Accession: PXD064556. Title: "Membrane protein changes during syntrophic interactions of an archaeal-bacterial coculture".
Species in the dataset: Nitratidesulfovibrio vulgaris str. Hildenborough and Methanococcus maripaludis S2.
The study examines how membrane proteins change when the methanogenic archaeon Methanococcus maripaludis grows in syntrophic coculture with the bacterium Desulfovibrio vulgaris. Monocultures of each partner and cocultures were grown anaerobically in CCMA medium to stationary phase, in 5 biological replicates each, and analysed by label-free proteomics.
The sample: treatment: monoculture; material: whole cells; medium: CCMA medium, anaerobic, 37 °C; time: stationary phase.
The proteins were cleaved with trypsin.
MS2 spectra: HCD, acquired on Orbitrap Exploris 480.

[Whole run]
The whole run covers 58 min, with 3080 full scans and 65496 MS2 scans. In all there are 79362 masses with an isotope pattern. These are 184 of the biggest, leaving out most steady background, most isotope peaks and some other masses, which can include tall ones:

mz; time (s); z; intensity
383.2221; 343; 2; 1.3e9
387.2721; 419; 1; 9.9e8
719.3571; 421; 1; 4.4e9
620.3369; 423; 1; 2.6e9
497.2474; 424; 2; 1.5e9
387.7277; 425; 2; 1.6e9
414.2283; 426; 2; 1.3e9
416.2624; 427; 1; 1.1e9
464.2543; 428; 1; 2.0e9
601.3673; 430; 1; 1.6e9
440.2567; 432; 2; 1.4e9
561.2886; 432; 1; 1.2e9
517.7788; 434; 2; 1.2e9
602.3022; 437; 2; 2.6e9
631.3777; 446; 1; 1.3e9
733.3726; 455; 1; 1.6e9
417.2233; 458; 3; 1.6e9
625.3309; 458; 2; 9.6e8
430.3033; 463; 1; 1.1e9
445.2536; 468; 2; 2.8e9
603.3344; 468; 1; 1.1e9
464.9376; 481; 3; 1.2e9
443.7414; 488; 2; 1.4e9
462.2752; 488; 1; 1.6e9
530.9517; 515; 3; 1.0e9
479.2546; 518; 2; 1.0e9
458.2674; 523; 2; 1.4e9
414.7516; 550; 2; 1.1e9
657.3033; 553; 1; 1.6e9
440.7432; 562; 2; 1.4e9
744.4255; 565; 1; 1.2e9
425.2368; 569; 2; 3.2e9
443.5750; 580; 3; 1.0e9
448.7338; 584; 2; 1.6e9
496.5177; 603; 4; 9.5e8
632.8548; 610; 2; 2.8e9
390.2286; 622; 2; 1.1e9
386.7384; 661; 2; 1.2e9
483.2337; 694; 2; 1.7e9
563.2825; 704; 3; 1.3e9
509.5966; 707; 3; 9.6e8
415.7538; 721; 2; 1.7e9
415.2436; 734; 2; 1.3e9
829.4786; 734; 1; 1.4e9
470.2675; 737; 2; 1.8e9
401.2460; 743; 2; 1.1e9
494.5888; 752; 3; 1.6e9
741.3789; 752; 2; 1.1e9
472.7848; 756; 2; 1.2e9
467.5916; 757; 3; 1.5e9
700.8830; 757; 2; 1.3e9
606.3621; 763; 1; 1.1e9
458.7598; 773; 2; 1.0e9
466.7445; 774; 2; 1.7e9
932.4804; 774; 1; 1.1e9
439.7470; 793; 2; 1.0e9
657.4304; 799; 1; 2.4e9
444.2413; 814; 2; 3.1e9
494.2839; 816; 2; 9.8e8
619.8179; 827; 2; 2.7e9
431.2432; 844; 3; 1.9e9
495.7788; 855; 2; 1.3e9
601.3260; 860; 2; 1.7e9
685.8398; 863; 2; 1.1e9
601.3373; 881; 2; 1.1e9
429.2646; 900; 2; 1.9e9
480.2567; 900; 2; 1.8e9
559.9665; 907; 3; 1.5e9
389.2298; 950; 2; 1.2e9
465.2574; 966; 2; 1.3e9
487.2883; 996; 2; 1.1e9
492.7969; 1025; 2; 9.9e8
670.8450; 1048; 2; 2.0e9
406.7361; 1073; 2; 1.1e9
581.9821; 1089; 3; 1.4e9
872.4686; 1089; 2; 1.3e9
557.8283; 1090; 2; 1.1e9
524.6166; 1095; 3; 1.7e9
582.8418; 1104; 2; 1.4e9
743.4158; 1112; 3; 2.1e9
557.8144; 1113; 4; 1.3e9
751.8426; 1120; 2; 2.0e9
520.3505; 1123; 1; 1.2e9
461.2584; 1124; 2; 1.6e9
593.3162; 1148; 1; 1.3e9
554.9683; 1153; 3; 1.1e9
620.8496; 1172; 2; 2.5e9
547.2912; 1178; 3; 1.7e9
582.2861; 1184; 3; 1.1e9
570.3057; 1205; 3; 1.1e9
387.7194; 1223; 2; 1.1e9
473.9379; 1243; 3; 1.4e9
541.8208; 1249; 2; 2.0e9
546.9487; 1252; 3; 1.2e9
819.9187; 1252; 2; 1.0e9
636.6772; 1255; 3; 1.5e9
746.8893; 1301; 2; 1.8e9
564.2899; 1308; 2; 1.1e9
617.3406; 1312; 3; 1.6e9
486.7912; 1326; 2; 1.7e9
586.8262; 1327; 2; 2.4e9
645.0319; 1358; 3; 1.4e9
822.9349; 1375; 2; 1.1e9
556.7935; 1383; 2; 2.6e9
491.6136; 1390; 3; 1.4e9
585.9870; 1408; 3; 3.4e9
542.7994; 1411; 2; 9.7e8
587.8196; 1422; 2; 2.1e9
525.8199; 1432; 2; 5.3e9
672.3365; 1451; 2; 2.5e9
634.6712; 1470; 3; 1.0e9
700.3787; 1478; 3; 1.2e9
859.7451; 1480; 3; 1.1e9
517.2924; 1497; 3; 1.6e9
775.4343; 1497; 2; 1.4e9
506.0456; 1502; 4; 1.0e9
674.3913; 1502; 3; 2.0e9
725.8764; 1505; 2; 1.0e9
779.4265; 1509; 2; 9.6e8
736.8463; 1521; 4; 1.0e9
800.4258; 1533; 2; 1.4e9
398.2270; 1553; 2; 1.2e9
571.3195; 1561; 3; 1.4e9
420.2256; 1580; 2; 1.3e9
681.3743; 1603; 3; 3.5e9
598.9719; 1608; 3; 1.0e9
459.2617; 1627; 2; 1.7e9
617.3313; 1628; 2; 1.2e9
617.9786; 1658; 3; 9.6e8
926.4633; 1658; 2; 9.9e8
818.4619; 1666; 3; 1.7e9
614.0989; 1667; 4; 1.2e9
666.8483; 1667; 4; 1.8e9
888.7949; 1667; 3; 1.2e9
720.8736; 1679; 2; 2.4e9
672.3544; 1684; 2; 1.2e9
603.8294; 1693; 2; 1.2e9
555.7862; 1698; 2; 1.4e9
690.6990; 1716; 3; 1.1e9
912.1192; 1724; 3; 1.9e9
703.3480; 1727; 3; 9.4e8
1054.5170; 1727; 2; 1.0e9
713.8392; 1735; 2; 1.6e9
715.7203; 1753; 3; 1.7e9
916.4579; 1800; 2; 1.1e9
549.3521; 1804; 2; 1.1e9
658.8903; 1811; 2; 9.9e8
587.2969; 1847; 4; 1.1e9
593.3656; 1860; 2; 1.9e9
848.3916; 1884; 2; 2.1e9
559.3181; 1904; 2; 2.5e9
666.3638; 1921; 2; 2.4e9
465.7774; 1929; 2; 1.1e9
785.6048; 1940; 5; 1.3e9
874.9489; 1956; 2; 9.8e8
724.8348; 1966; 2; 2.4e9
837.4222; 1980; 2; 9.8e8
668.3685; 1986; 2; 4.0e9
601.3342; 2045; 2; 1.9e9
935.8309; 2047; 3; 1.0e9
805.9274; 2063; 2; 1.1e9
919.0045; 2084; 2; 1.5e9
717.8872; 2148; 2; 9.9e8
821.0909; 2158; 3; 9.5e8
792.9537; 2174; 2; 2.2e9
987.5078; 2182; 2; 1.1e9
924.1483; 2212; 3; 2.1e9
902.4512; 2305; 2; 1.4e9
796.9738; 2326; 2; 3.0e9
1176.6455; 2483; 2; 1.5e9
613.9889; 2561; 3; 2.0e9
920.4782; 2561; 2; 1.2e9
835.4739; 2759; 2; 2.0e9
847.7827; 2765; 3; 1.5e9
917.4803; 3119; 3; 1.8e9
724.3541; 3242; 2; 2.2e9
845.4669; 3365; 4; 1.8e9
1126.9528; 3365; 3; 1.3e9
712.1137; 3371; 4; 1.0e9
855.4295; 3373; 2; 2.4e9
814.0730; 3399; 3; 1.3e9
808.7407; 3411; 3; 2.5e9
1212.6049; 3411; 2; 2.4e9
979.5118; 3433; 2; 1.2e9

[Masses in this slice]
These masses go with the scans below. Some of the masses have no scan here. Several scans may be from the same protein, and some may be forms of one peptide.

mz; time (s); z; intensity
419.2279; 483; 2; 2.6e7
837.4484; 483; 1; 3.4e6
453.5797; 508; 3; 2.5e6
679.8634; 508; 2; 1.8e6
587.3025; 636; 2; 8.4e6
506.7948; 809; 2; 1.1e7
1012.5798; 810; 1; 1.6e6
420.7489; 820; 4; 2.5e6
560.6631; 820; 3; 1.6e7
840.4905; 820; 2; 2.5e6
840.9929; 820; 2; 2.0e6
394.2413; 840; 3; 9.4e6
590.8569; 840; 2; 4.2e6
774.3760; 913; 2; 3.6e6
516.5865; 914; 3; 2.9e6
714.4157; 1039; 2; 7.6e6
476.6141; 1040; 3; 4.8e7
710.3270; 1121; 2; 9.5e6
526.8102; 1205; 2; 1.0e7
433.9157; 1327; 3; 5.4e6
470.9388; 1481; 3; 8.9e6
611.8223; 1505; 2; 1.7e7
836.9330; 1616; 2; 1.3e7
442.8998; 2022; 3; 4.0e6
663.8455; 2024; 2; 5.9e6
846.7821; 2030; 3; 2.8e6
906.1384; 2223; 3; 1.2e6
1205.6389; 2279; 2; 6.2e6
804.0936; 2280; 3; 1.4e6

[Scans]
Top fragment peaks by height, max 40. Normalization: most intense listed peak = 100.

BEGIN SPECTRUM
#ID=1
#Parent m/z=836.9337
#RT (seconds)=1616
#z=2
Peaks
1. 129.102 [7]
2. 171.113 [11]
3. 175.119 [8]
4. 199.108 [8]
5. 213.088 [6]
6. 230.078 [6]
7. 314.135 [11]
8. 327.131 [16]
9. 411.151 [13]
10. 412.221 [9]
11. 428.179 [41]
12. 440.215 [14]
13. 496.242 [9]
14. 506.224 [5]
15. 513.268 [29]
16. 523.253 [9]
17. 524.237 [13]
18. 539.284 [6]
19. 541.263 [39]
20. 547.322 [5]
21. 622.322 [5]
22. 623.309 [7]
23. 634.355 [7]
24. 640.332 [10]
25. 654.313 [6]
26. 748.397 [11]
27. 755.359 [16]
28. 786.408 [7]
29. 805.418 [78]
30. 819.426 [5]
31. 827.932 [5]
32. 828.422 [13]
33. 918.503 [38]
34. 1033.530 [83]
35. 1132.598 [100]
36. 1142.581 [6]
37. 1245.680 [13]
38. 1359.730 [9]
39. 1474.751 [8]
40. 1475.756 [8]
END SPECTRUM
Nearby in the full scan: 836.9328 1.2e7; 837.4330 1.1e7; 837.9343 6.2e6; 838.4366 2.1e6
Plausible peptides: {"TPDNIVDIGNSGTTLR": "near certain"}
From: 3-phosphoshikimate 1-carboxyvinyltransferase (aroA, Q6LXY8)
Annotated peaks: 1132.60 -> y11, 1033.53 -> y10, 805.42 -> y8, 428.18 -> b4, 541.26 -> b5, 918.50 -> y9, 513.27 -> a5, 755.36 -> b7, 327.13 -> internal PDN, 440.22 -> internal PDNI, 1245.68 -> y12, 828.42 -> precursor-NH3++, 524.24 -> b5-NH3, 411.15 -> b4-NH3, 171.11 -> a2, 748.40 -> y7, 314.14 -> b3, 640.33 -> b6, 523.25 -> b5-H2O, 1359.73 -> y13, 199.11 -> b2, 175.12 -> y1, 1475.76 -> y14 iso1, 1474.75 -> y14, 623.31 -> b6-NH3, 786.41 -> y15++, 634.36 -> y6, 230.08 -> internal DN, 654.31 -> internal PDNIVD, 213.09 -> internal PD, 539.28 -> internal PDNIV, 547.32 -> y5, 827.93 -> precursor-H2O++, 622.32 -> b6-H2O

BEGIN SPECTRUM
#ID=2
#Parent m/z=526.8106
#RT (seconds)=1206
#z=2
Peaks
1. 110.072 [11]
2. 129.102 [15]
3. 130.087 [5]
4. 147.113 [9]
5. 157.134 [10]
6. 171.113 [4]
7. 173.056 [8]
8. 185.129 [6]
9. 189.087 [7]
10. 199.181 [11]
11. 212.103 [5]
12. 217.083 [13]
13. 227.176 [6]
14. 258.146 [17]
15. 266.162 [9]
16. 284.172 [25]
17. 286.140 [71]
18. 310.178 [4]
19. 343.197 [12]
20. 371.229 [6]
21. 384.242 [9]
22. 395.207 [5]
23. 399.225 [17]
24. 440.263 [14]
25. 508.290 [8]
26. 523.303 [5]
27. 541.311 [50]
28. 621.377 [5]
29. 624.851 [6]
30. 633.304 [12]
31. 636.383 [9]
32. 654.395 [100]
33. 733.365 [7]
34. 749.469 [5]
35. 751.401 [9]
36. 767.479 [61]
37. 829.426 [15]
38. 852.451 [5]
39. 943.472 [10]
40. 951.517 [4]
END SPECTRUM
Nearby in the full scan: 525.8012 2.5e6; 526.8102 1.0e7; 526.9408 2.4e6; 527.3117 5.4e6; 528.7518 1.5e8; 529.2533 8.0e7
Plausible peptides: {"DGLIITGVHK": "near certain"}
From: 3-phosphoshikimate 1-carboxyvinyltransferase (aroA, Q6LXY8)
Annotated peaks: 654.40 -> y6, 286.14 -> b3, 767.48 -> y7, 541.31 -> y5, 284.17 -> y2, 399.23 -> b4, 258.15 -> a3, 129.10 -> y1-H2O, 440.26 -> y4, 199.18 -> internal LI-CO, 110.07 -> imm. H, 266.16 -> y2-H2O, 147.11 -> y1, 636.38 -> y6-H2O, 384.24 -> y7++, 173.06 -> b2, 227.18 -> internal LI, 371.23 -> a4, 395.21 -> internal TGVH, 130.09 -> y1-NH3, 523.30 -> y5-H2O, 749.47 -> y7-H2O, 171.11 -> internal GL

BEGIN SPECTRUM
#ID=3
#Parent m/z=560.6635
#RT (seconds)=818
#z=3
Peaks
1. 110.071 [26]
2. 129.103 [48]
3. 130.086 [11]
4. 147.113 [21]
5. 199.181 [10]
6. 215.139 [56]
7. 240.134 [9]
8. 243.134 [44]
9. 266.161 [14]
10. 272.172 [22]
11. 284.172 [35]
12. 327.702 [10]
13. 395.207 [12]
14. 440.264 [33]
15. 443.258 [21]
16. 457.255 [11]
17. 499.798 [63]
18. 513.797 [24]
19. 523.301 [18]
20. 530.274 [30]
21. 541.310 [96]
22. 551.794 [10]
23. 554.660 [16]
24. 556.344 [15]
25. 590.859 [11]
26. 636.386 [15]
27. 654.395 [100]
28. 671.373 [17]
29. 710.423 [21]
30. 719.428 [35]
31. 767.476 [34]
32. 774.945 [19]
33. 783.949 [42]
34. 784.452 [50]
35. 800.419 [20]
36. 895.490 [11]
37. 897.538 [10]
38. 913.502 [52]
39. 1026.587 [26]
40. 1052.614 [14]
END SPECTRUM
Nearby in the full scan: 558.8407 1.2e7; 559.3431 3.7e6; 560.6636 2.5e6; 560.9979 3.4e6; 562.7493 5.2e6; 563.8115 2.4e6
Relative to scan 2, this peptide measures about 627.36 Da heavier. Shared peaks include scan 2's y1, y2, y4, y5, y6 and y7. Moved by the same mass: that scan's b2 to 800.42 (b7 here), b3 to 913.50 (b8 here), b4 to 1026.59 (b9 here).
Plausible peptides: {"IEEKKDGLIITGVHK": "near certain"}
From: 3-phosphoshikimate 1-carboxyvinyltransferase (aroA, Q6LXY8)
Annotated peaks: 654.40 -> y6, 541.31 -> y5, 215.14 -> a2, 913.50 -> b8, 784.45 -> y14++ iso1, 129.10 -> y1-H2O, 243.13 -> b2, 783.95 -> y14++, 284.17 -> y2, 719.43 -> y13++, 767.48 -> y7, 440.26 -> y4, 1026.59 -> b9, 110.07 -> imm. H, 513.80 -> b9++, 147.11 -> y1, 710.42 -> y13-H2O++, 800.42 -> b7, 774.95 -> y14-H2O++, 523.30 -> y5-H2O, 554.66 -> precursor-H2O+++, 636.39 -> y6-H2O, 1052.61 -> y10, 266.16 -> y2-H2O, 395.21 -> internal TGVH, 457.26 -> b8++, 590.86 -> y11++, 895.49 -> b8-H2O, 130.09 -> y1-NH3, 327.70 -> y6++

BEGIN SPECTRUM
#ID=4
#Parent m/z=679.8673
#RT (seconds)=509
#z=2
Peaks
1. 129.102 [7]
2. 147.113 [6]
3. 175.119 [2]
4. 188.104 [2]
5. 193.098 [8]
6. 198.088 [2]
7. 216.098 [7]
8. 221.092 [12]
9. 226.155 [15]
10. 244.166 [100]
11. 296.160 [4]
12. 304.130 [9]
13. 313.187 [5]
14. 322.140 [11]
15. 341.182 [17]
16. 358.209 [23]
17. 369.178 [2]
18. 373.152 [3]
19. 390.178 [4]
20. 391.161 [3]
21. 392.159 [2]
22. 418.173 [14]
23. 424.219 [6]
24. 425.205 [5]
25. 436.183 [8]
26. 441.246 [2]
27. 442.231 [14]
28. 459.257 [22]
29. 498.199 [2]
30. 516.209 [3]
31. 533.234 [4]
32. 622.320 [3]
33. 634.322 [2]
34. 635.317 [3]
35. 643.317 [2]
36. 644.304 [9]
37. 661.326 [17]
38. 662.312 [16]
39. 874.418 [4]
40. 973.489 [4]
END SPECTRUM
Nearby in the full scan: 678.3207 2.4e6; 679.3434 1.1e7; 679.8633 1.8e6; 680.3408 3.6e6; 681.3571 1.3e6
Plausible peptides: {"GKTVVYNGEHVR": "very likely"}
From: 3-phosphoshikimate 1-carboxyvinyltransferase (aroA, Q6LXY8)
Annotated peaks: 874.42 -> y7, 973.49 -> y8, 175.12 -> y1

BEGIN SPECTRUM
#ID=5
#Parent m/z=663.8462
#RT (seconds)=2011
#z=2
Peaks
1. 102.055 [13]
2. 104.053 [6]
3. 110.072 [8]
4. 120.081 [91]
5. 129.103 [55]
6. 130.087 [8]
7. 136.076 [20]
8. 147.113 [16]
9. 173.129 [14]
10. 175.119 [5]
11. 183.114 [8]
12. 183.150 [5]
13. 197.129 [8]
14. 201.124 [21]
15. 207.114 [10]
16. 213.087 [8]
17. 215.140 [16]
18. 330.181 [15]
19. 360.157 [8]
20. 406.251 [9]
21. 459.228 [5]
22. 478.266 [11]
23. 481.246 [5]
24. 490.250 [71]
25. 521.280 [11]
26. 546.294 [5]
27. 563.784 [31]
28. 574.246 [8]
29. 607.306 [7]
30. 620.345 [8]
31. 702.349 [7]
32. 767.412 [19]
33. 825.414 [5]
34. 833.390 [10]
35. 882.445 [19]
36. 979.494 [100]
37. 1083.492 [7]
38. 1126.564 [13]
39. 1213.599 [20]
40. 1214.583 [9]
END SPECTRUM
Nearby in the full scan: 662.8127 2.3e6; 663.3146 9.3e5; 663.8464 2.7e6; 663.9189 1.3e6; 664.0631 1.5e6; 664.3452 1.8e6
Plausible peptides: {"ISFPDFVDKMK": "near certain"}
From: 3-phosphoshikimate 1-carboxyvinyltransferase (aroA, Q6LXY8)
Annotated peaks: 979.49 -> y8, 120.08 -> imm. F, 490.25 -> y8++, 129.10 -> y1-H2O, 563.78 -> y9++, 201.12 -> b2, 1213.60 -> y10, 767.41 -> y6, 882.45 -> y7, 147.11 -> y1, 330.18 -> b3-H2O, 173.13 -> a2, 1126.56 -> y9, 521.28 -> y4, 406.25 -> y3, 620.35 -> y5, 213.09 -> internal PD, 360.16 -> internal FPD, 130.09 -> y1-NH3, 183.11 -> b2-H2O, 702.35 -> internal PDFVDK, 607.31 -> y10++, 104.05 -> imm. M, 459.23 -> internal PDFV, 481.25 -> y8-H2O++

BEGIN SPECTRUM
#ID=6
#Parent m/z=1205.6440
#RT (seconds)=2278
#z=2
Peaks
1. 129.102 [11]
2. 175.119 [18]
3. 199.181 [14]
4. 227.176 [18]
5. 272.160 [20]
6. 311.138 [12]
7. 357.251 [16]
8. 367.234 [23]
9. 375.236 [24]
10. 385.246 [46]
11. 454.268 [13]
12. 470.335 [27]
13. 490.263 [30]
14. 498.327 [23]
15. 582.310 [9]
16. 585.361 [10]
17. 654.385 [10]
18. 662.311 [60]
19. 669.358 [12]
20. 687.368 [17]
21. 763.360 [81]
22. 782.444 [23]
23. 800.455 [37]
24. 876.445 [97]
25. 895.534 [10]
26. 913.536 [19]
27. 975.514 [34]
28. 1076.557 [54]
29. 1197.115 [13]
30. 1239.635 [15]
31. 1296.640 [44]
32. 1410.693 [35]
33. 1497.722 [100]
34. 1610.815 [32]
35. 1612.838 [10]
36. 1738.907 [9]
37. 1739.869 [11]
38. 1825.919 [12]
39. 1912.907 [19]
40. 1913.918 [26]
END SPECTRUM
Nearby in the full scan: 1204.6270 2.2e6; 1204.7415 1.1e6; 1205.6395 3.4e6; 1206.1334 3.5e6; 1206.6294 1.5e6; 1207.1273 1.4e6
Plausible peptides: {"ILTGISSQISNGYTVLTGDDSIR": "very likely"}
From: 3-phosphoshikimate 1-carboxyvinyltransferase (aroA, Q6LXY8)
Annotated peaks: 1497.72 -> y14, 876.45 -> y8, 763.36 -> y7, 662.31 -> y6, 1076.56 -> y10, 385.25 -> b4, 1296.64 -> y12, 800.46 -> b8, 1410.69 -> y13, 975.51 -> y9, 1610.82 -> y15, 490.26 -> y4, 470.34 -> a5, 375.24 -> y3, 782.44 -> b8-H2O, 367.23 -> b4-H2O, 498.33 -> b5, 272.16 -> internal LTG, 913.54 -> b9, 175.12 -> y1, 227.18 -> b2, 357.25 -> a4, 1239.64 -> y11, 199.18 -> a2, 1197.12 -> precursor-NH3++, 895.53 -> b9-H2O, 585.36 -> b6, 654.39 -> b7-H2O

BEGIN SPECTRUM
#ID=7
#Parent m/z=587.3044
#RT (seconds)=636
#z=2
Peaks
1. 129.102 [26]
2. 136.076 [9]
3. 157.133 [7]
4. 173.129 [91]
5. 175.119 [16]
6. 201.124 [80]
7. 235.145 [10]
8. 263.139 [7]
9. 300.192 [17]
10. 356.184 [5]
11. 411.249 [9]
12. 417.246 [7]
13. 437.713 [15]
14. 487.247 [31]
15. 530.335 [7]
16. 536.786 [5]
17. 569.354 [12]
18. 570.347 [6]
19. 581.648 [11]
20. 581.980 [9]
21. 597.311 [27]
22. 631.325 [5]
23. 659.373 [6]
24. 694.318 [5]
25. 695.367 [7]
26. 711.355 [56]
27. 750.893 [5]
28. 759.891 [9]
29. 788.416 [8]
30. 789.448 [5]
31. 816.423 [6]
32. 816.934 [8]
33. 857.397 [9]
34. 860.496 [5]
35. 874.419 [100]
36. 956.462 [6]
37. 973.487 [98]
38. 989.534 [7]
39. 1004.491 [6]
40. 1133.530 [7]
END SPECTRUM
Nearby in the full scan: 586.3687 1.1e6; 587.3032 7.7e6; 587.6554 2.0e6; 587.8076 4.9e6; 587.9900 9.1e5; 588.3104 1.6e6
Relative to scan 4, this peptide measures about 185.13 Da lighter. Recurring here: that scan's y1, y7 and y8.
Plausible peptides: {"TVVYNGEHVR": "near certain"}
From: 3-phosphoshikimate 1-carboxyvinyltransferase (aroA, Q6LXY8)
Annotated peaks: 874.42 -> y7, 973.49 -> y8, 173.13 -> a2, 201.12 -> b2, 711.36 -> y6, 487.25 -> y8++, 597.31 -> y5, 300.19 -> b3, 175.12 -> y1, 437.71 -> y7++, 235.15 -> internal VY-CO, 857.40 -> y7-NH3, 411.25 -> y3, 136.08 -> imm. Y, 263.14 -> internal VY, 956.46 -> y8-NH3, 536.79 -> y9++, 356.18 -> y6++
Another precursor seems to contribute: KIEKKESEEELIER/3 at m/z 587.32, with 417.25 -> y3, 530.34 -> y4, 659.37 -> y5, 788.42 -> y6, 1004.49 -> y8, 1133.53 -> y9

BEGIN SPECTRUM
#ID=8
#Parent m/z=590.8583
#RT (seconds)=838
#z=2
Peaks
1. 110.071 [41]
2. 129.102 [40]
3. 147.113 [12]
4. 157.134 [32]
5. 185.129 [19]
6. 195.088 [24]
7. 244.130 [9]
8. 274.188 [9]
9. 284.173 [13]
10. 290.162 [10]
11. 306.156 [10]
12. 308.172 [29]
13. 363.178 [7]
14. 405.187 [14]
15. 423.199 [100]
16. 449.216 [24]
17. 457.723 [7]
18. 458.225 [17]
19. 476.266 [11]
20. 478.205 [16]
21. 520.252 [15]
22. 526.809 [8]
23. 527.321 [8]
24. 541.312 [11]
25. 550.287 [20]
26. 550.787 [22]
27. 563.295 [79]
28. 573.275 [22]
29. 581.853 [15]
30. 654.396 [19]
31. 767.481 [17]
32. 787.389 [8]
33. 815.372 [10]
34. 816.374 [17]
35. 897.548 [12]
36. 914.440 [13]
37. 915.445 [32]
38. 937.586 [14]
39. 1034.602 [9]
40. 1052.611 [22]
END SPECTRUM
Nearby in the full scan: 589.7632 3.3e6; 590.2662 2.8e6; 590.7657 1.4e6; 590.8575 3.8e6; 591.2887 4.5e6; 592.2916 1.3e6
Compared with scan 2, this peptide measures about 128.10 Da heavier. Recurring here: that scan's y1, y2, y5, y6 and y7. Moved by the same mass: that scan's b4 to 527.32 (b5 here).
Plausible peptides: {"KDGLIITGVHK": "near certain"}
From: 3-phosphoshikimate 1-carboxyvinyltransferase (aroA, Q6LXY8)
Annotated peaks: 110.07 -> imm. H, 129.10 -> y1-H2O, 1052.61 -> y10, 654.40 -> y6, 767.48 -> y7, 581.85 -> precursor-H2O++, 937.59 -> y9, 284.17 -> y2, 147.11 -> y1, 897.55 -> b9, 541.31 -> y5, 244.13 -> b2, 1034.60 -> b10, 527.32 -> b5, 526.81 -> y10++

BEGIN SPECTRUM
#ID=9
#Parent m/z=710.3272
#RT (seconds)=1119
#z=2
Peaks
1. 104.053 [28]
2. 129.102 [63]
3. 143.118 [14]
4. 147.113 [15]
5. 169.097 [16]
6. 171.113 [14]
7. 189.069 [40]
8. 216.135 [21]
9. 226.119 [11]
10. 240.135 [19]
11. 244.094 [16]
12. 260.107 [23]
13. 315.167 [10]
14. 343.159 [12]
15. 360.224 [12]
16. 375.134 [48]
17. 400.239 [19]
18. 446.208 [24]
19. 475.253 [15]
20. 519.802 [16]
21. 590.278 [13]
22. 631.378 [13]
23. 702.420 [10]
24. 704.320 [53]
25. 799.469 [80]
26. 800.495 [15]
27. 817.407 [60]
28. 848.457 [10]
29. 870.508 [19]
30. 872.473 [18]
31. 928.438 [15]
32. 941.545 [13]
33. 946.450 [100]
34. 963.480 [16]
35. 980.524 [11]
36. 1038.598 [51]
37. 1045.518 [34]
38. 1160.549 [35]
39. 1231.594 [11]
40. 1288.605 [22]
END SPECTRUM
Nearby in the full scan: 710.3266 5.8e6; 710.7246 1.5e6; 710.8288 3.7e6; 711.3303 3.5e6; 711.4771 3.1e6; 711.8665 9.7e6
Plausible peptides: {"MGADVEINDDNVK": "near certain"}
From: 3-phosphoshikimate 1-carboxyvinyltransferase (aroA, Q6LXY8)
Annotated peaks: 946.45 -> y8, 129.10 -> y1-H2O, 817.41 -> y7, 704.32 -> y6, 375.13 -> b4, 189.07 -> b2, 1160.55 -> y10, 1045.52 -> y9, 104.05 -> imm. M, 260.11 -> b3, 1288.61 -> y12, 244.09 -> internal GAD, 147.11 -> y1, 928.44 -> y8-H2O, 475.25 -> y4, 590.28 -> y5, 360.22 -> y3, 1231.59 -> y11

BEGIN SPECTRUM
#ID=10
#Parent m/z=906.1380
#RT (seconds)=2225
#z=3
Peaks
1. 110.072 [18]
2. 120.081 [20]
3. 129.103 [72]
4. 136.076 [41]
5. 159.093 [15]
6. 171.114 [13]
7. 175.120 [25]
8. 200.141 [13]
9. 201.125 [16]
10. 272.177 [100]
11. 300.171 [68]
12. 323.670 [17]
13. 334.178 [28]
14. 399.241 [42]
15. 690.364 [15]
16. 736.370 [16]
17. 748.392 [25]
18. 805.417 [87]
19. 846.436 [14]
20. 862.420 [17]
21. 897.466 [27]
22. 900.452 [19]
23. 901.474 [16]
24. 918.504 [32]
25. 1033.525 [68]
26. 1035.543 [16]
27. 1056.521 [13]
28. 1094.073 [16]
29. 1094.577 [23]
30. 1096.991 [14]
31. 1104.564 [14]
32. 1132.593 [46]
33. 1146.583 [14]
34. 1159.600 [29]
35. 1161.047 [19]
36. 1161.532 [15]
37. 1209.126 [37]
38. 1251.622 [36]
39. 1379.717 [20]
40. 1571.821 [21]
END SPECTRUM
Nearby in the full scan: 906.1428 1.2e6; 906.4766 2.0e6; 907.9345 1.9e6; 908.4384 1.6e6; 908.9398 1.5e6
Against scan 1, this peptide measures about 1043.54 Da heavier. The peaks in common include scan 1's y1, y7, y8, y9, y10 and y11.
Plausible peptides: {"WIVMGSELKTPDNIVDIGNSGTTLR": "very likely"}
From: 3-phosphoshikimate 1-carboxyvinyltransferase (aroA, Q6LXY8)
Annotated peaks: 272.18 -> a2, 805.42 -> y8, 1033.53 -> y10, 300.17 -> b2, 1132.59 -> y11, 399.24 -> b3, 1209.13 -> y23++, 918.50 -> y9, 1159.60 -> y22++, 175.12 -> y1, 748.39 -> y7, 1094.58 -> y21++ iso1, 1571.82 -> y15, 900.45 -> precursor-NH3+++, 901.47 -> y9-NH3, 736.37 -> b13++, 1094.07 -> y21++, 159.09 -> imm. W, 171.11 -> internal IG

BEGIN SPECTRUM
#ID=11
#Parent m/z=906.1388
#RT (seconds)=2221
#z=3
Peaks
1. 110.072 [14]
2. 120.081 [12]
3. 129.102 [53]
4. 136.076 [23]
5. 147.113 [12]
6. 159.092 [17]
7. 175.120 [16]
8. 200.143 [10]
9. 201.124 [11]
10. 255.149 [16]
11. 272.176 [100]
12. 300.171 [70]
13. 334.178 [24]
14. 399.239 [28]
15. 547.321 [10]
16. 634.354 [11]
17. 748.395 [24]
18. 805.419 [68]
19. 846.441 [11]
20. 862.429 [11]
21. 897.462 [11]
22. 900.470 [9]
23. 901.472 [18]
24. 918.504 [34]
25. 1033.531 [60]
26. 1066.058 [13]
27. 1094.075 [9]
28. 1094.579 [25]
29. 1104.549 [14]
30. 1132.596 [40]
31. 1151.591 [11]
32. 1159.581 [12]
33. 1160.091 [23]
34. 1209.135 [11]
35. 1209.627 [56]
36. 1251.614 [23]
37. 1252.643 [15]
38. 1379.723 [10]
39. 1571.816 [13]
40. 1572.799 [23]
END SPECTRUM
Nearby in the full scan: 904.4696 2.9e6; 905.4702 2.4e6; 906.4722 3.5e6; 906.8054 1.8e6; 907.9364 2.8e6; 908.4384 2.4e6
The same precursor as scan 10 and at about the same time. Shared peaks include scan 10's y8, y9, y10, y11, y15, y21++, y22++ and y23++.
Plausible peptides: {"WIVMGSELKTPDNIVDIGNSGTTLR": "near certain"}
From: 3-phosphoshikimate 1-carboxyvinyltransferase (aroA, Q6LXY8)
Annotated peaks: 272.18 -> a2, 300.17 -> b2, 805.42 -> y8, 1033.53 -> y10, 1132.60 -> y11, 918.50 -> y9, 399.24 -> b3, 748.40 -> y7, 1160.09 -> y22++ iso1, 901.47 -> y9-NH3, 159.09 -> imm. W, 175.12 -> y1, 1571.82 -> y15, 1159.58 -> y22++, 634.35 -> y6, 1209.14 -> y23++, 547.32 -> y5, 900.47 -> precursor-NH3+++, 1094.08 -> y21++

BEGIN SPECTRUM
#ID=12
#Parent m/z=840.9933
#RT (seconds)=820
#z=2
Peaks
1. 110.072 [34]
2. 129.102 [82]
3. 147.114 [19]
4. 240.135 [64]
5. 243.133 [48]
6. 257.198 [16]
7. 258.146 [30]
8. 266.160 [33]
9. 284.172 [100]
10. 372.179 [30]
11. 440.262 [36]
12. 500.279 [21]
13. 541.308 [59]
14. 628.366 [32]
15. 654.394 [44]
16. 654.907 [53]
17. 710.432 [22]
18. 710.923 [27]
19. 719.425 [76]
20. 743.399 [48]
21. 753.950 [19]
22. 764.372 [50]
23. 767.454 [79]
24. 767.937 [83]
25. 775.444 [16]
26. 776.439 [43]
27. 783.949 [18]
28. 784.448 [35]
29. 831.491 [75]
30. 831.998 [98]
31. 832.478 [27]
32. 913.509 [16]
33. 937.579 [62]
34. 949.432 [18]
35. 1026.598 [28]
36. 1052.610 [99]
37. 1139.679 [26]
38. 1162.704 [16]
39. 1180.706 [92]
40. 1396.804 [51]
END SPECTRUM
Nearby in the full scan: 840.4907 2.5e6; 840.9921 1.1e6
Plausible peptides: {"IEEKKDGLIITGVHK at M+1": "near certain"}
From: 3-phosphoshikimate 1-carboxyvinyltransferase (aroA, Q6LXY8)
Annotated peaks: 284.17 -> y2, 1052.61 -> y10, 832.00 -> precursor-H2O++ iso1, 1180.71 -> y11, 129.10 -> y1-H2O, 719.43 -> y13++, 831.49 -> precursor-H2O++, 240.14 -> internal EK-H2O, 937.58 -> y9, 541.31 -> y5, 654.91 -> y12++, 1396.80 -> b13, 243.13 -> b2, 743.40 -> b6, 654.39 -> y6, 440.26 -> y4, 784.45 -> y14++ iso1, 110.07 -> imm. H, 266.16 -> y2-H2O, 628.37 -> b5, 258.15 -> internal EK, 372.18 -> b3, 1026.60 -> b9, 710.92 -> y13-NH3++, 1139.68 -> b10, 710.43 -> y13-H2O++, 500.28 -> b4, 147.11 -> y1, 783.95 -> y14++, 913.51 -> b8, 257.20 -> internal KK, 775.44 -> y14-NH3++, 1162.70 -> y11-H2O

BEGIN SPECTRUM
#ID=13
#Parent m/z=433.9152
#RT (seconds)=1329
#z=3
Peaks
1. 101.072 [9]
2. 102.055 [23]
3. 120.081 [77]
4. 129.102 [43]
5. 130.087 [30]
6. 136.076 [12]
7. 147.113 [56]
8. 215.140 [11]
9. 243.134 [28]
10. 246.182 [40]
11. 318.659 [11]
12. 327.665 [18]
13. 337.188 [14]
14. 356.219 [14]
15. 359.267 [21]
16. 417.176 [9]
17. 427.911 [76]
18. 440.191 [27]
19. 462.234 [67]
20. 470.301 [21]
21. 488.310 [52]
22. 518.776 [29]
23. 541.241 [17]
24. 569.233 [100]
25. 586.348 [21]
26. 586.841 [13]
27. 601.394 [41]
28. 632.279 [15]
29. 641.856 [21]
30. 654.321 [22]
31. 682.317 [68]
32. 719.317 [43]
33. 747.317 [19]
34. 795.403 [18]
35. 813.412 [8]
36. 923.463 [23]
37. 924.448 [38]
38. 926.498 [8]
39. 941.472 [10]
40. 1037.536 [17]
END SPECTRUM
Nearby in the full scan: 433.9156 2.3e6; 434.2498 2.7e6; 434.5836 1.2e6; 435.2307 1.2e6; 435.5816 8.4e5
Plausible peptides: {"QGDREIIEIVK": "near certain"}
From: 3-phosphoshikimate 1-carboxyvinyltransferase (aroA, Q6LXY8)
Annotated peaks: 569.23 -> b5-NH3, 427.91 -> precursor-H2O+++, 682.32 -> b6-NH3, 462.23 -> b8-H2O++, 147.11 -> y1, 488.31 -> y4, 129.10 -> y1-H2O, 601.39 -> y5, 246.18 -> y2, 924.45 -> b8-NH3, 130.09 -> y1-NH3, 518.78 -> b9-H2O++, 243.13 -> internal EI, 440.19 -> b4-NH3, 923.46 -> b8-H2O, 102.06 -> imm. E, 359.27 -> y3, 470.30 -> y4-H2O, 795.40 -> b7-NH3, 1037.54 -> b9-NH3, 356.22 -> internal EII, 215.14 -> internal EI-CO, 941.47 -> b8, 101.07 -> a1

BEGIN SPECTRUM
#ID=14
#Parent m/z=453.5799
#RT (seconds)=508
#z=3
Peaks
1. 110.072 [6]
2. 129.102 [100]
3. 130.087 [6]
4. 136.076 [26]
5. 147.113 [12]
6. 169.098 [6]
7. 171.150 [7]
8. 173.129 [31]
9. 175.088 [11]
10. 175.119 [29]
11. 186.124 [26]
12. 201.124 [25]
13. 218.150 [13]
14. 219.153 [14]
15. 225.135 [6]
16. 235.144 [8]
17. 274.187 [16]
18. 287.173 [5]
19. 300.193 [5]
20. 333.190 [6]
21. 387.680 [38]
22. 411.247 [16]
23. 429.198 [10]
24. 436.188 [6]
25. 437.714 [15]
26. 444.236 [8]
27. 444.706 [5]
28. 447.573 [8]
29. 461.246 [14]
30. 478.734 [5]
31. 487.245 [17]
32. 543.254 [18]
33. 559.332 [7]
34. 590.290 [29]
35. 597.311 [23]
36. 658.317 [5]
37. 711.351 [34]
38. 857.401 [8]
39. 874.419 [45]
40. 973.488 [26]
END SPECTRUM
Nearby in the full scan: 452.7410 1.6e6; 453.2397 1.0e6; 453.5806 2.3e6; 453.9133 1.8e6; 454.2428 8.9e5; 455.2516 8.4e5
The same neutral mass as scan 4, at another charge and at about the same time. The peaks in common include scan 4's y1, y7 and y8.
Plausible peptides: {"GKTVVYNGEHVR": "near certain"}
From: 3-phosphoshikimate 1-carboxyvinyltransferase (aroA, Q6LXY8)
Annotated peaks: 874.42 -> y7, 711.35 -> y6, 173.13 -> internal TV-CO, 175.12 -> y1, 186.12 -> b2, 973.49 -> y8, 136.08 -> imm. Y, 201.12 -> internal TV, 597.31 -> y5, 487.25 -> y8++, 274.19 -> y2, 411.25 -> y3, 437.71 -> y7++, 429.20 -> y7-NH3++, 447.57 -> precursor-H2O+++, 110.07 -> imm. H, 169.10 -> b2-NH3, 300.19 -> internal TVV, 478.73 -> y8-NH3++, 287.17 -> b3

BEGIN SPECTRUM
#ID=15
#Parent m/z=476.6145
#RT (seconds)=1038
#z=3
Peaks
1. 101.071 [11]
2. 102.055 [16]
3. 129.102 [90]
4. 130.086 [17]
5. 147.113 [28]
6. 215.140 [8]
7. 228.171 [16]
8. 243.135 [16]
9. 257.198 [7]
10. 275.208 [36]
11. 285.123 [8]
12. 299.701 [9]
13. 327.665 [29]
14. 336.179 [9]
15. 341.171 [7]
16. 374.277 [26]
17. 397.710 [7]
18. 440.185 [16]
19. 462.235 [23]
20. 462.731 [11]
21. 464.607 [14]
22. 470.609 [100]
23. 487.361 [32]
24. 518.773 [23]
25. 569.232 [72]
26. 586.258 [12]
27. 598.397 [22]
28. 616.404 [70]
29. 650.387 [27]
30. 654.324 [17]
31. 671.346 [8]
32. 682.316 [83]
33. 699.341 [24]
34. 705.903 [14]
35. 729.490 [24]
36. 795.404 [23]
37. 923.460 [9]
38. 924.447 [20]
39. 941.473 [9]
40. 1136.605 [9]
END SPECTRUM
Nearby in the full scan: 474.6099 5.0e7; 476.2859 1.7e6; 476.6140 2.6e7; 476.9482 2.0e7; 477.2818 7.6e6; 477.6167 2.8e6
Relative to scan 13, this peptide measures about 128.10 Da heavier. Shared peaks include that scan's b8 and y1. Moved by the same mass: scan 13's y2 to 374.28 (y3 here), y3 to 487.36 (y4 here), y4 to 616.40 (y5 here), y5 to 729.49 (y6 here).
Plausible peptides: {"QGDREIIEIVKK": "near certain"}
From: 3-phosphoshikimate 1-carboxyvinyltransferase (aroA, Q6LXY8)
Annotated peaks: 470.61 -> precursor-H2O+++, 129.10 -> y1-H2O, 682.32 -> b6-NH3, 569.23 -> b5-NH3, 616.40 -> y5, 275.21 -> y2, 487.36 -> y4, 147.11 -> y1, 650.39 -> y11++, 374.28 -> y3, 729.49 -> y6, 699.34 -> b6, 795.40 -> b7-NH3, 462.24 -> b8-H2O++, 518.77 -> b9-H2O++, 598.40 -> y5-H2O, 924.45 -> b8-NH3, 130.09 -> y1-NH3, 102.06 -> imm. E, 228.17 -> internal VK, 243.14 -> internal EI, 586.26 -> b5, 101.07 -> a1, 462.73 -> b8-NH3++, 941.47 -> b8, 1136.61 -> b10-NH3, 923.46 -> b8-H2O, 299.70 -> y5-H2O++, 285.12 -> b5-NH3++, 671.35 -> a6, 215.14 -> internal EI-CO, 257.20 -> y2-H2O, 397.71 -> b7-H2O++, 341.17 -> b6-H2O++

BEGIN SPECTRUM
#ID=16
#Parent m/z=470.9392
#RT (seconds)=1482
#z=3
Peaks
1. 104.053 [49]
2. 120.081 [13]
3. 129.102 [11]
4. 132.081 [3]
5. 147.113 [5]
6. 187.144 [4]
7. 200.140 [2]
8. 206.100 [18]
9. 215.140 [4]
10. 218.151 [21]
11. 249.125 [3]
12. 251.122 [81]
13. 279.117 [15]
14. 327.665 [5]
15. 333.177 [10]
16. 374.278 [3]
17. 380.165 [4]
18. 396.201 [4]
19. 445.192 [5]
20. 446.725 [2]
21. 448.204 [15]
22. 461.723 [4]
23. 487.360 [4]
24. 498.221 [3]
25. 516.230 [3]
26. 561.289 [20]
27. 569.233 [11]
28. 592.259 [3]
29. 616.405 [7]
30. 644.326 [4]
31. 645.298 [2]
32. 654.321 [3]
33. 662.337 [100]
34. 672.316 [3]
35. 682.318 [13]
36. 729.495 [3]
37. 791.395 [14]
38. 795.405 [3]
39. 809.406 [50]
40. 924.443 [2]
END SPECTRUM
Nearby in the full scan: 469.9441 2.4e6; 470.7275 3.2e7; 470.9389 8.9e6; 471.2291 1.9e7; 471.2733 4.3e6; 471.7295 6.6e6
Compared with scan 15, this peptide measures about 17.03 Da lighter. Recurring here: that scan's y1, y3, y4, y5 and y6. Moved by the same mass: that scan's b5 to 569.23, b6 to 682.32, b8 to 924.44.
Plausible peptides: {"[Gln->pyro-Glu]-QGDREIIEIVKK": "very likely"}
From: 3-phosphoshikimate 1-carboxyvinyltransferase (aroA, Q6LXY8)
Annotated peaks: 682.32 -> b6, 129.10 -> y1-H2O, 569.23 -> b5, 616.41 -> y5, 147.11 -> y1, 487.36 -> y4, 729.50 -> y6, 374.28 -> y3, 654.32 -> a6, 795.41 -> b7, 924.44 -> b8
Another precursor seems to contribute: MFTLDDAK/2 at m/z 470.73, with 218.15 -> y2, 279.12 -> b2, 333.18 -> y3, 380.17 -> b3, 448.20 -> y4, 561.29 -> y5, 662.34 -> y6, 809.41 -> y7

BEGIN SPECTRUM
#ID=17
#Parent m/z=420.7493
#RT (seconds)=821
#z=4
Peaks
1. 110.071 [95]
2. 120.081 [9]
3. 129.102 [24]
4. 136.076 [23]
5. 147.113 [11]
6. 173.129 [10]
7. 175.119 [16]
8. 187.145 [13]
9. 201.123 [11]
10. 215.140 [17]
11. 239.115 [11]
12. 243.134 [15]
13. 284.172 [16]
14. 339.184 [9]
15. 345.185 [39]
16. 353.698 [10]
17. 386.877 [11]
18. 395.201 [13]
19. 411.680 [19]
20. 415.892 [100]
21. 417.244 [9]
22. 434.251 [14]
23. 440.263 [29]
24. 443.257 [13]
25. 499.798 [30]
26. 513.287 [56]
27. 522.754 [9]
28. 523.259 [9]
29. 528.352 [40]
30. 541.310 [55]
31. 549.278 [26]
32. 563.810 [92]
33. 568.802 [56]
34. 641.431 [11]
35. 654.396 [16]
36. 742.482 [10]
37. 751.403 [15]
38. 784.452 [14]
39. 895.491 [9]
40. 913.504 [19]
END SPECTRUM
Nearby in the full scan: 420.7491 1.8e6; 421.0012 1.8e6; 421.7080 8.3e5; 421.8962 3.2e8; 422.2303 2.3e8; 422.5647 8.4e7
Same neutral mass as scan 3, at another charge and at about the same time. The peaks in common include that scan's b2, b8, y1, y2, y4, y5 and y6.
Plausible peptides: {"IEEKKDGLIITGVHK": "near certain"}
From: 3-phosphoshikimate 1-carboxyvinyltransferase (aroA, Q6LXY8)
Annotated peaks: 110.07 -> imm. H, 541.31 -> y5, 440.26 -> y4, 129.10 -> y1-H2O, 913.50 -> b8, 215.14 -> a2, 284.17 -> y2, 654.40 -> y6, 243.13 -> b2, 395.20 -> internal TGVH, 147.11 -> y1, 895.49 -> b8-H2O

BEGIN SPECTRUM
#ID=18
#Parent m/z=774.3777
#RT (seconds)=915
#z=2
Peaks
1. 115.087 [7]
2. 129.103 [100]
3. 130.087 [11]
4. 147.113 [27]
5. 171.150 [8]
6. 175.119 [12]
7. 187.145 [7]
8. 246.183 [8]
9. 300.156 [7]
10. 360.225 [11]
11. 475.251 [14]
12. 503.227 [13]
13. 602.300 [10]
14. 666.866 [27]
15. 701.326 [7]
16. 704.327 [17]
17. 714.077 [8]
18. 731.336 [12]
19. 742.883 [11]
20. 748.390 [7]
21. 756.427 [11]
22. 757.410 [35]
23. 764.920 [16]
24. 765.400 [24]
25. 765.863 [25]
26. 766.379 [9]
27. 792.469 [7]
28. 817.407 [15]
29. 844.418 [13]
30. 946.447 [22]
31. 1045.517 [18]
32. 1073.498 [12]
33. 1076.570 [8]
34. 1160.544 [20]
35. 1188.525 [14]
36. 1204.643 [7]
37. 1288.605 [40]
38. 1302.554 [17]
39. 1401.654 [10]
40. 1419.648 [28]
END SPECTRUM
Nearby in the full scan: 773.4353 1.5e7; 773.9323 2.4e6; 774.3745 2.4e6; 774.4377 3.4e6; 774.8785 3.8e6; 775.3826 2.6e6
Compared with scan 9, this peptide measures about 128.10 Da heavier. Shared peaks include that scan's y3, y4, y6, y7, y8, y9, y10 and y12. Shifted by that mass: scan 9's b4 to 503.23 (b5 here).
Plausible peptides: {"KMGADVEINDDNVK": "near certain"}
From: 3-phosphoshikimate 1-carboxyvinyltransferase (aroA, Q6LXY8)
Annotated peaks: 129.10 -> y1-H2O, 1288.61 -> y12, 1419.65 -> y13, 147.11 -> y1, 765.86 -> precursor-NH3++, 946.45 -> y8, 1160.54 -> y10, 1045.52 -> y9, 1302.55 -> b12, 704.33 -> y6, 817.41 -> y7, 475.25 -> y4, 1188.53 -> b11, 844.42 -> b8, 503.23 -> b5, 731.34 -> b7, 1073.50 -> b10, 360.23 -> y3, 130.09 -> y1-NH3, 1401.65 -> b13, 602.30 -> b6, 246.18 -> y2, 701.33 -> b13++

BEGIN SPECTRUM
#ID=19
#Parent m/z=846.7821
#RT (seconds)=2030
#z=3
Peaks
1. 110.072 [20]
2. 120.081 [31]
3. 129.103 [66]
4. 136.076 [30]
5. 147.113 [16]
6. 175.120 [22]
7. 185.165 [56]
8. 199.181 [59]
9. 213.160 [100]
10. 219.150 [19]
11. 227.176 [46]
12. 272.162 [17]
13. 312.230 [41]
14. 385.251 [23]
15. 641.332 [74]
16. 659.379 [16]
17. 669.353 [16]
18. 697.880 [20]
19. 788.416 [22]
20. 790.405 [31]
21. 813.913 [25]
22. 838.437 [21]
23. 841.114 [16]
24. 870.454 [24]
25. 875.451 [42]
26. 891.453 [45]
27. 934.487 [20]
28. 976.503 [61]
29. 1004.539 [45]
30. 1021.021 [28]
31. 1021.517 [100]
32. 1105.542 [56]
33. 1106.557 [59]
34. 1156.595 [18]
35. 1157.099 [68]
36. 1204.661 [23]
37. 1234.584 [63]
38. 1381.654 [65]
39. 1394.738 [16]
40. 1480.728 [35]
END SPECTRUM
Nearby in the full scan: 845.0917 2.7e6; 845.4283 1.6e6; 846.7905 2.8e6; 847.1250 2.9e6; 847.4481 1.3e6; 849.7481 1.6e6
Plausible peptides: {"ILTGISSQISNGYTVLTGDDSIRK": "very likely"}
From: 3-phosphoshikimate 1-carboxyvinyltransferase (aroA, Q6LXY8)
Annotated peaks: 129.10 -> y1-H2O, 199.18 -> a2, 227.18 -> b2, 891.45 -> y8, 1004.54 -> y9, 790.41 -> y7, 136.08 -> imm. Y, 1021.02 -> y19++, 385.25 -> b4, 1204.66 -> y11, 1156.60 -> y22++, 272.16 -> internal LTG, 147.11 -> y1, 841.11 -> precursor-NH3+++

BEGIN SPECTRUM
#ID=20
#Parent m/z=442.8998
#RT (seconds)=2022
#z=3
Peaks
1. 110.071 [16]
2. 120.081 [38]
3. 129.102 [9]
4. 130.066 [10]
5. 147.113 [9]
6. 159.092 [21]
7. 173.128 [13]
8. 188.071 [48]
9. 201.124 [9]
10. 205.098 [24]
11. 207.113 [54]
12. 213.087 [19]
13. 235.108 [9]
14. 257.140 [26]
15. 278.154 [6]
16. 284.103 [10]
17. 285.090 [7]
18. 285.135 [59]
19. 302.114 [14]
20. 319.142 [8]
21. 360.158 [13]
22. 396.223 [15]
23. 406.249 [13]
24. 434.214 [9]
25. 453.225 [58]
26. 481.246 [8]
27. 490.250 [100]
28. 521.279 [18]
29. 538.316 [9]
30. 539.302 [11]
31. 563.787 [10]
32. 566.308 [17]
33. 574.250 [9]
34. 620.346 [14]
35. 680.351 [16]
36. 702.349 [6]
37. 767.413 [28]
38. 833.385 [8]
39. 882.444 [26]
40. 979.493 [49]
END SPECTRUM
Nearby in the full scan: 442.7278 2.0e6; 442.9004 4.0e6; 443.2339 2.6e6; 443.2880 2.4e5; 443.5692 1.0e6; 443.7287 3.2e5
The same neutral mass as scan 5, in a different charge state and at about the same time. Recurring here: that scan's y3, y4, y5, y6, y7, y8, y8++ and y9++.
Plausible peptides: {"ISFPDFVDKMK": "near certain"}
From: 3-phosphoshikimate 1-carboxyvinyltransferase (aroA, Q6LXY8)
Annotated peaks: 490.25 -> y8++, 207.11 -> internal SF-CO, 979.49 -> y8, 120.08 -> imm. F, 767.41 -> y6, 882.44 -> y7, 213.09 -> internal PD, 521.28 -> y4, 620.35 -> y5, 360.16 -> internal FPD, 173.13 -> a2, 406.25 -> y3, 563.79 -> y9++, 129.10 -> y1-H2O, 201.12 -> b2, 235.11 -> internal SF, 574.25 -> internal PDFVD, 147.11 -> y1, 481.25 -> y8-H2O++, 278.15 -> y2, 702.35 -> internal PDFVDK

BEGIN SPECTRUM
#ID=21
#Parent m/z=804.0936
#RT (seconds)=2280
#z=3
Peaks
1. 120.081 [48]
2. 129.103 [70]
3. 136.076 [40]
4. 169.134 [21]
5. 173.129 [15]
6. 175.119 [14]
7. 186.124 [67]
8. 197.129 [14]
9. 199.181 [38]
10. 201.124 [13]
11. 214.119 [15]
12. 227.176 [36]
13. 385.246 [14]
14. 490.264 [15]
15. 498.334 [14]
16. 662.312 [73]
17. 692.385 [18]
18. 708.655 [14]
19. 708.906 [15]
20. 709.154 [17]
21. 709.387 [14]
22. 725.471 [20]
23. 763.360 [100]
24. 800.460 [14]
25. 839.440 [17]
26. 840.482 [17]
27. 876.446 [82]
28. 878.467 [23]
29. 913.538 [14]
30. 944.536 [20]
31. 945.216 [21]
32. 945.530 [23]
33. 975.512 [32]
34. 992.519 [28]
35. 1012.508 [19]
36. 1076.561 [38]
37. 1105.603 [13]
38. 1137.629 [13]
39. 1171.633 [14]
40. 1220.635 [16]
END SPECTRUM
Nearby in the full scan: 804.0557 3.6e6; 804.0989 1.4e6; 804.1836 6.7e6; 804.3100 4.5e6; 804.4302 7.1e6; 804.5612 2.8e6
The same neutral mass as scan 6, in a different charge state and at about the same time. Shared peaks include scan 6's b9, y1, y4, y6, y7, y8, y9 and y10.
Plausible peptides: {"ILTGISSQISNGYTVLTGDDSIR": "near certain"}
From: 3-phosphoshikimate 1-carboxyvinyltransferase (aroA, Q6LXY8)
Annotated peaks: 763.36 -> y7, 876.45 -> y8, 662.31 -> y6, 136.08 -> imm. Y, 1076.56 -> y10, 199.18 -> a2, 227.18 -> b2, 975.51 -> y9, 173.13 -> internal IS-CO, 490.26 -> y4, 913.54 -> b9, 1171.63 -> b12, 800.46 -> b8, 385.25 -> b4, 498.33 -> b5, 175.12 -> y1, 201.12 -> internal IS

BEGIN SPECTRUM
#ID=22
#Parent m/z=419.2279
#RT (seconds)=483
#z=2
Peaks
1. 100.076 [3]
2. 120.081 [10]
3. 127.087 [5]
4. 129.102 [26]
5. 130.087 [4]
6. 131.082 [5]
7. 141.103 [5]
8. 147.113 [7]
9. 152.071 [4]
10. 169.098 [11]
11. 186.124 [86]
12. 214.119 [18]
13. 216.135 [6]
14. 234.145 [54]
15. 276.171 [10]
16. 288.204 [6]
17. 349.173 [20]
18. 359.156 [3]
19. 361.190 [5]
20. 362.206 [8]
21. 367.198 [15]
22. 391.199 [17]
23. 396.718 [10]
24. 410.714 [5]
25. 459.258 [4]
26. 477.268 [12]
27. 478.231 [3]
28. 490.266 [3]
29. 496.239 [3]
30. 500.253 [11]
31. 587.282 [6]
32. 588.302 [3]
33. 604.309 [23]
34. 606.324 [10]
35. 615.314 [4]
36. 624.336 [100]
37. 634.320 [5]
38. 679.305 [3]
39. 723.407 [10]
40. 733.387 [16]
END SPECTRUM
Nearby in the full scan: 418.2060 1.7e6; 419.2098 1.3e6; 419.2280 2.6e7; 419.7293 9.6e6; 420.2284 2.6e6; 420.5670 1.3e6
Plausible peptides: {"NVFKDSK": "near certain"}
From: 3-phosphoshikimate 1-carboxyvinyltransferase (aroA, Q6LXY8)
Annotated peaks: 624.34 -> y5, 186.12 -> a2, 234.15 -> y2, 129.10 -> y1-H2O, 604.31 -> b5, 349.17 -> y3, 214.12 -> b2, 391.20 -> internal FKD, 477.27 -> y4, 120.08 -> imm. F, 276.17 -> internal FK, 723.41 -> y6, 606.32 -> y5-H2O, 362.21 -> y6++, 147.11 -> y1, 216.14 -> y2-H2O, 587.28 -> b5-NH3, 410.71 -> precursor-NH3++, 361.19 -> b3, 130.09 -> y1-NH3, 459.26 -> y4-H2O, 478.23 -> internal FKDS, 490.27 -> internal VFKD

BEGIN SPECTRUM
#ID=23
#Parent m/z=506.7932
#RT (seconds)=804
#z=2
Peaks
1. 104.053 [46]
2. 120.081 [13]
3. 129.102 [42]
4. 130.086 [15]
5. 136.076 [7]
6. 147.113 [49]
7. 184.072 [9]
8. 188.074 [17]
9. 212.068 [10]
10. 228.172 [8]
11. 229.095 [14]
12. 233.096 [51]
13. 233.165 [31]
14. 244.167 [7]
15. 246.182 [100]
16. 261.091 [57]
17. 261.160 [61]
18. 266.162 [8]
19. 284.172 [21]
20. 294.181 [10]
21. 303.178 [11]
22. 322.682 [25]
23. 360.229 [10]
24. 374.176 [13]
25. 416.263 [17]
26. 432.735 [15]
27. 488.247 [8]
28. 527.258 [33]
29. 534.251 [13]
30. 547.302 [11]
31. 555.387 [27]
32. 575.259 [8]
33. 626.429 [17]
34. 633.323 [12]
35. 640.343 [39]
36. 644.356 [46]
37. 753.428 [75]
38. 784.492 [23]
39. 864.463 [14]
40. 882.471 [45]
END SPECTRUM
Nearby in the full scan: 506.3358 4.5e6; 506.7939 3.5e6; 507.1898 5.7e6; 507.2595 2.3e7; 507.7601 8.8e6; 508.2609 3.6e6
Plausible peptides: {"NNGTAPIVVK": "near certain"}
From: 3-phosphoshikimate 1-carboxyvinyltransferase (aroA, Q6LXY8)
Annotated peaks: 246.18 -> y2, 147.11 -> y1, 129.10 -> y1-H2O, 555.39 -> y5, 784.49 -> y8, 626.43 -> y6, 130.09 -> y1-NH3, 229.10 -> b2, 212.07 -> b2-NH3, 228.17 -> y2-H2O
Another precursor seems to contribute: MELINEHK/2 at m/z 507.26, with 261.09 -> b2, 284.17 -> y2, 374.18 -> b3, 527.26 -> y4, 640.34 -> y5, 753.43 -> y6, 882.47 -> y7

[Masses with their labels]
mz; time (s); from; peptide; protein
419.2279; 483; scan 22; NVFKDSK; aroA
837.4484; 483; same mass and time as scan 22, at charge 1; NVFKDSK; aroA
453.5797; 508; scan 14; GKTVVYNGEHVR; aroA
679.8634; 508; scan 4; GKTVVYNGEHVR; aroA
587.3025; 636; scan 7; TVVYNGEHVR; aroA
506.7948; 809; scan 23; NNGTAPIVVK; aroA
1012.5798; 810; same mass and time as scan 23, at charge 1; NNGTAPIVVK; aroA
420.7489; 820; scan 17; IEEKKDGLIITGVHK; aroA
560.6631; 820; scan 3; IEEKKDGLIITGVHK; aroA
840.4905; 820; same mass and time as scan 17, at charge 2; IEEKKDGLIITGVHK; aroA
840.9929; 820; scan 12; IEEKKDGLIITGVHK at M+1; aroA
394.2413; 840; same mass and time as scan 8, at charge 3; KDGLIITGVHK; aroA
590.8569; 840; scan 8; KDGLIITGVHK; aroA
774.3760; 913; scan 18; KMGADVEINDDNVK; aroA
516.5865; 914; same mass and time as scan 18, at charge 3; KMGADVEINDDNVK; aroA
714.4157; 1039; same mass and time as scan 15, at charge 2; QGDREIIEIVKK; aroA
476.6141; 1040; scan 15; QGDREIIEIVKK; aroA
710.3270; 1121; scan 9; MGADVEINDDNVK; aroA
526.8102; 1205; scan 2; DGLIITGVHK; aroA
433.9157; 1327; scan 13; QGDREIIEIVK; aroA
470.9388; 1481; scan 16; [Gln->pyro-Glu]-QGDREIIEIVKK; aroA
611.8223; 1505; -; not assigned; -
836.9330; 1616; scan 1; TPDNIVDIGNSGTTLR; aroA
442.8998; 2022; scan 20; ISFPDFVDKMK; aroA
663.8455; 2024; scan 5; ISFPDFVDKMK; aroA
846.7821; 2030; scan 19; ILTGISSQISNGYTVLTGDDSIRK; aroA
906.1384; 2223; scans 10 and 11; WIVMGSELKTPDNIVDIGNSGTTLR; aroA
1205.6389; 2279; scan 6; ILTGISSQISNGYTVLTGDDSIR; aroA
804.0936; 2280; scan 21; ILTGISSQISNGYTVLTGDDSIR; aroA

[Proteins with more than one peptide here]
- Scans 1, 2, 3, 4, 5, 6, 7, 8, 9, 10, 11, 12, 13, 14, 15, 16, 17, 18, 19, 20, 21, 22 and 23: 16 peptides of 3-phosphoshikimate 1-carboxyvinyltransferase (aroA, Q6LXY8). These scans cover residues 69-117, 139-148, 261-292, 325-336, 357-371 and 410-420 of its 429 residues.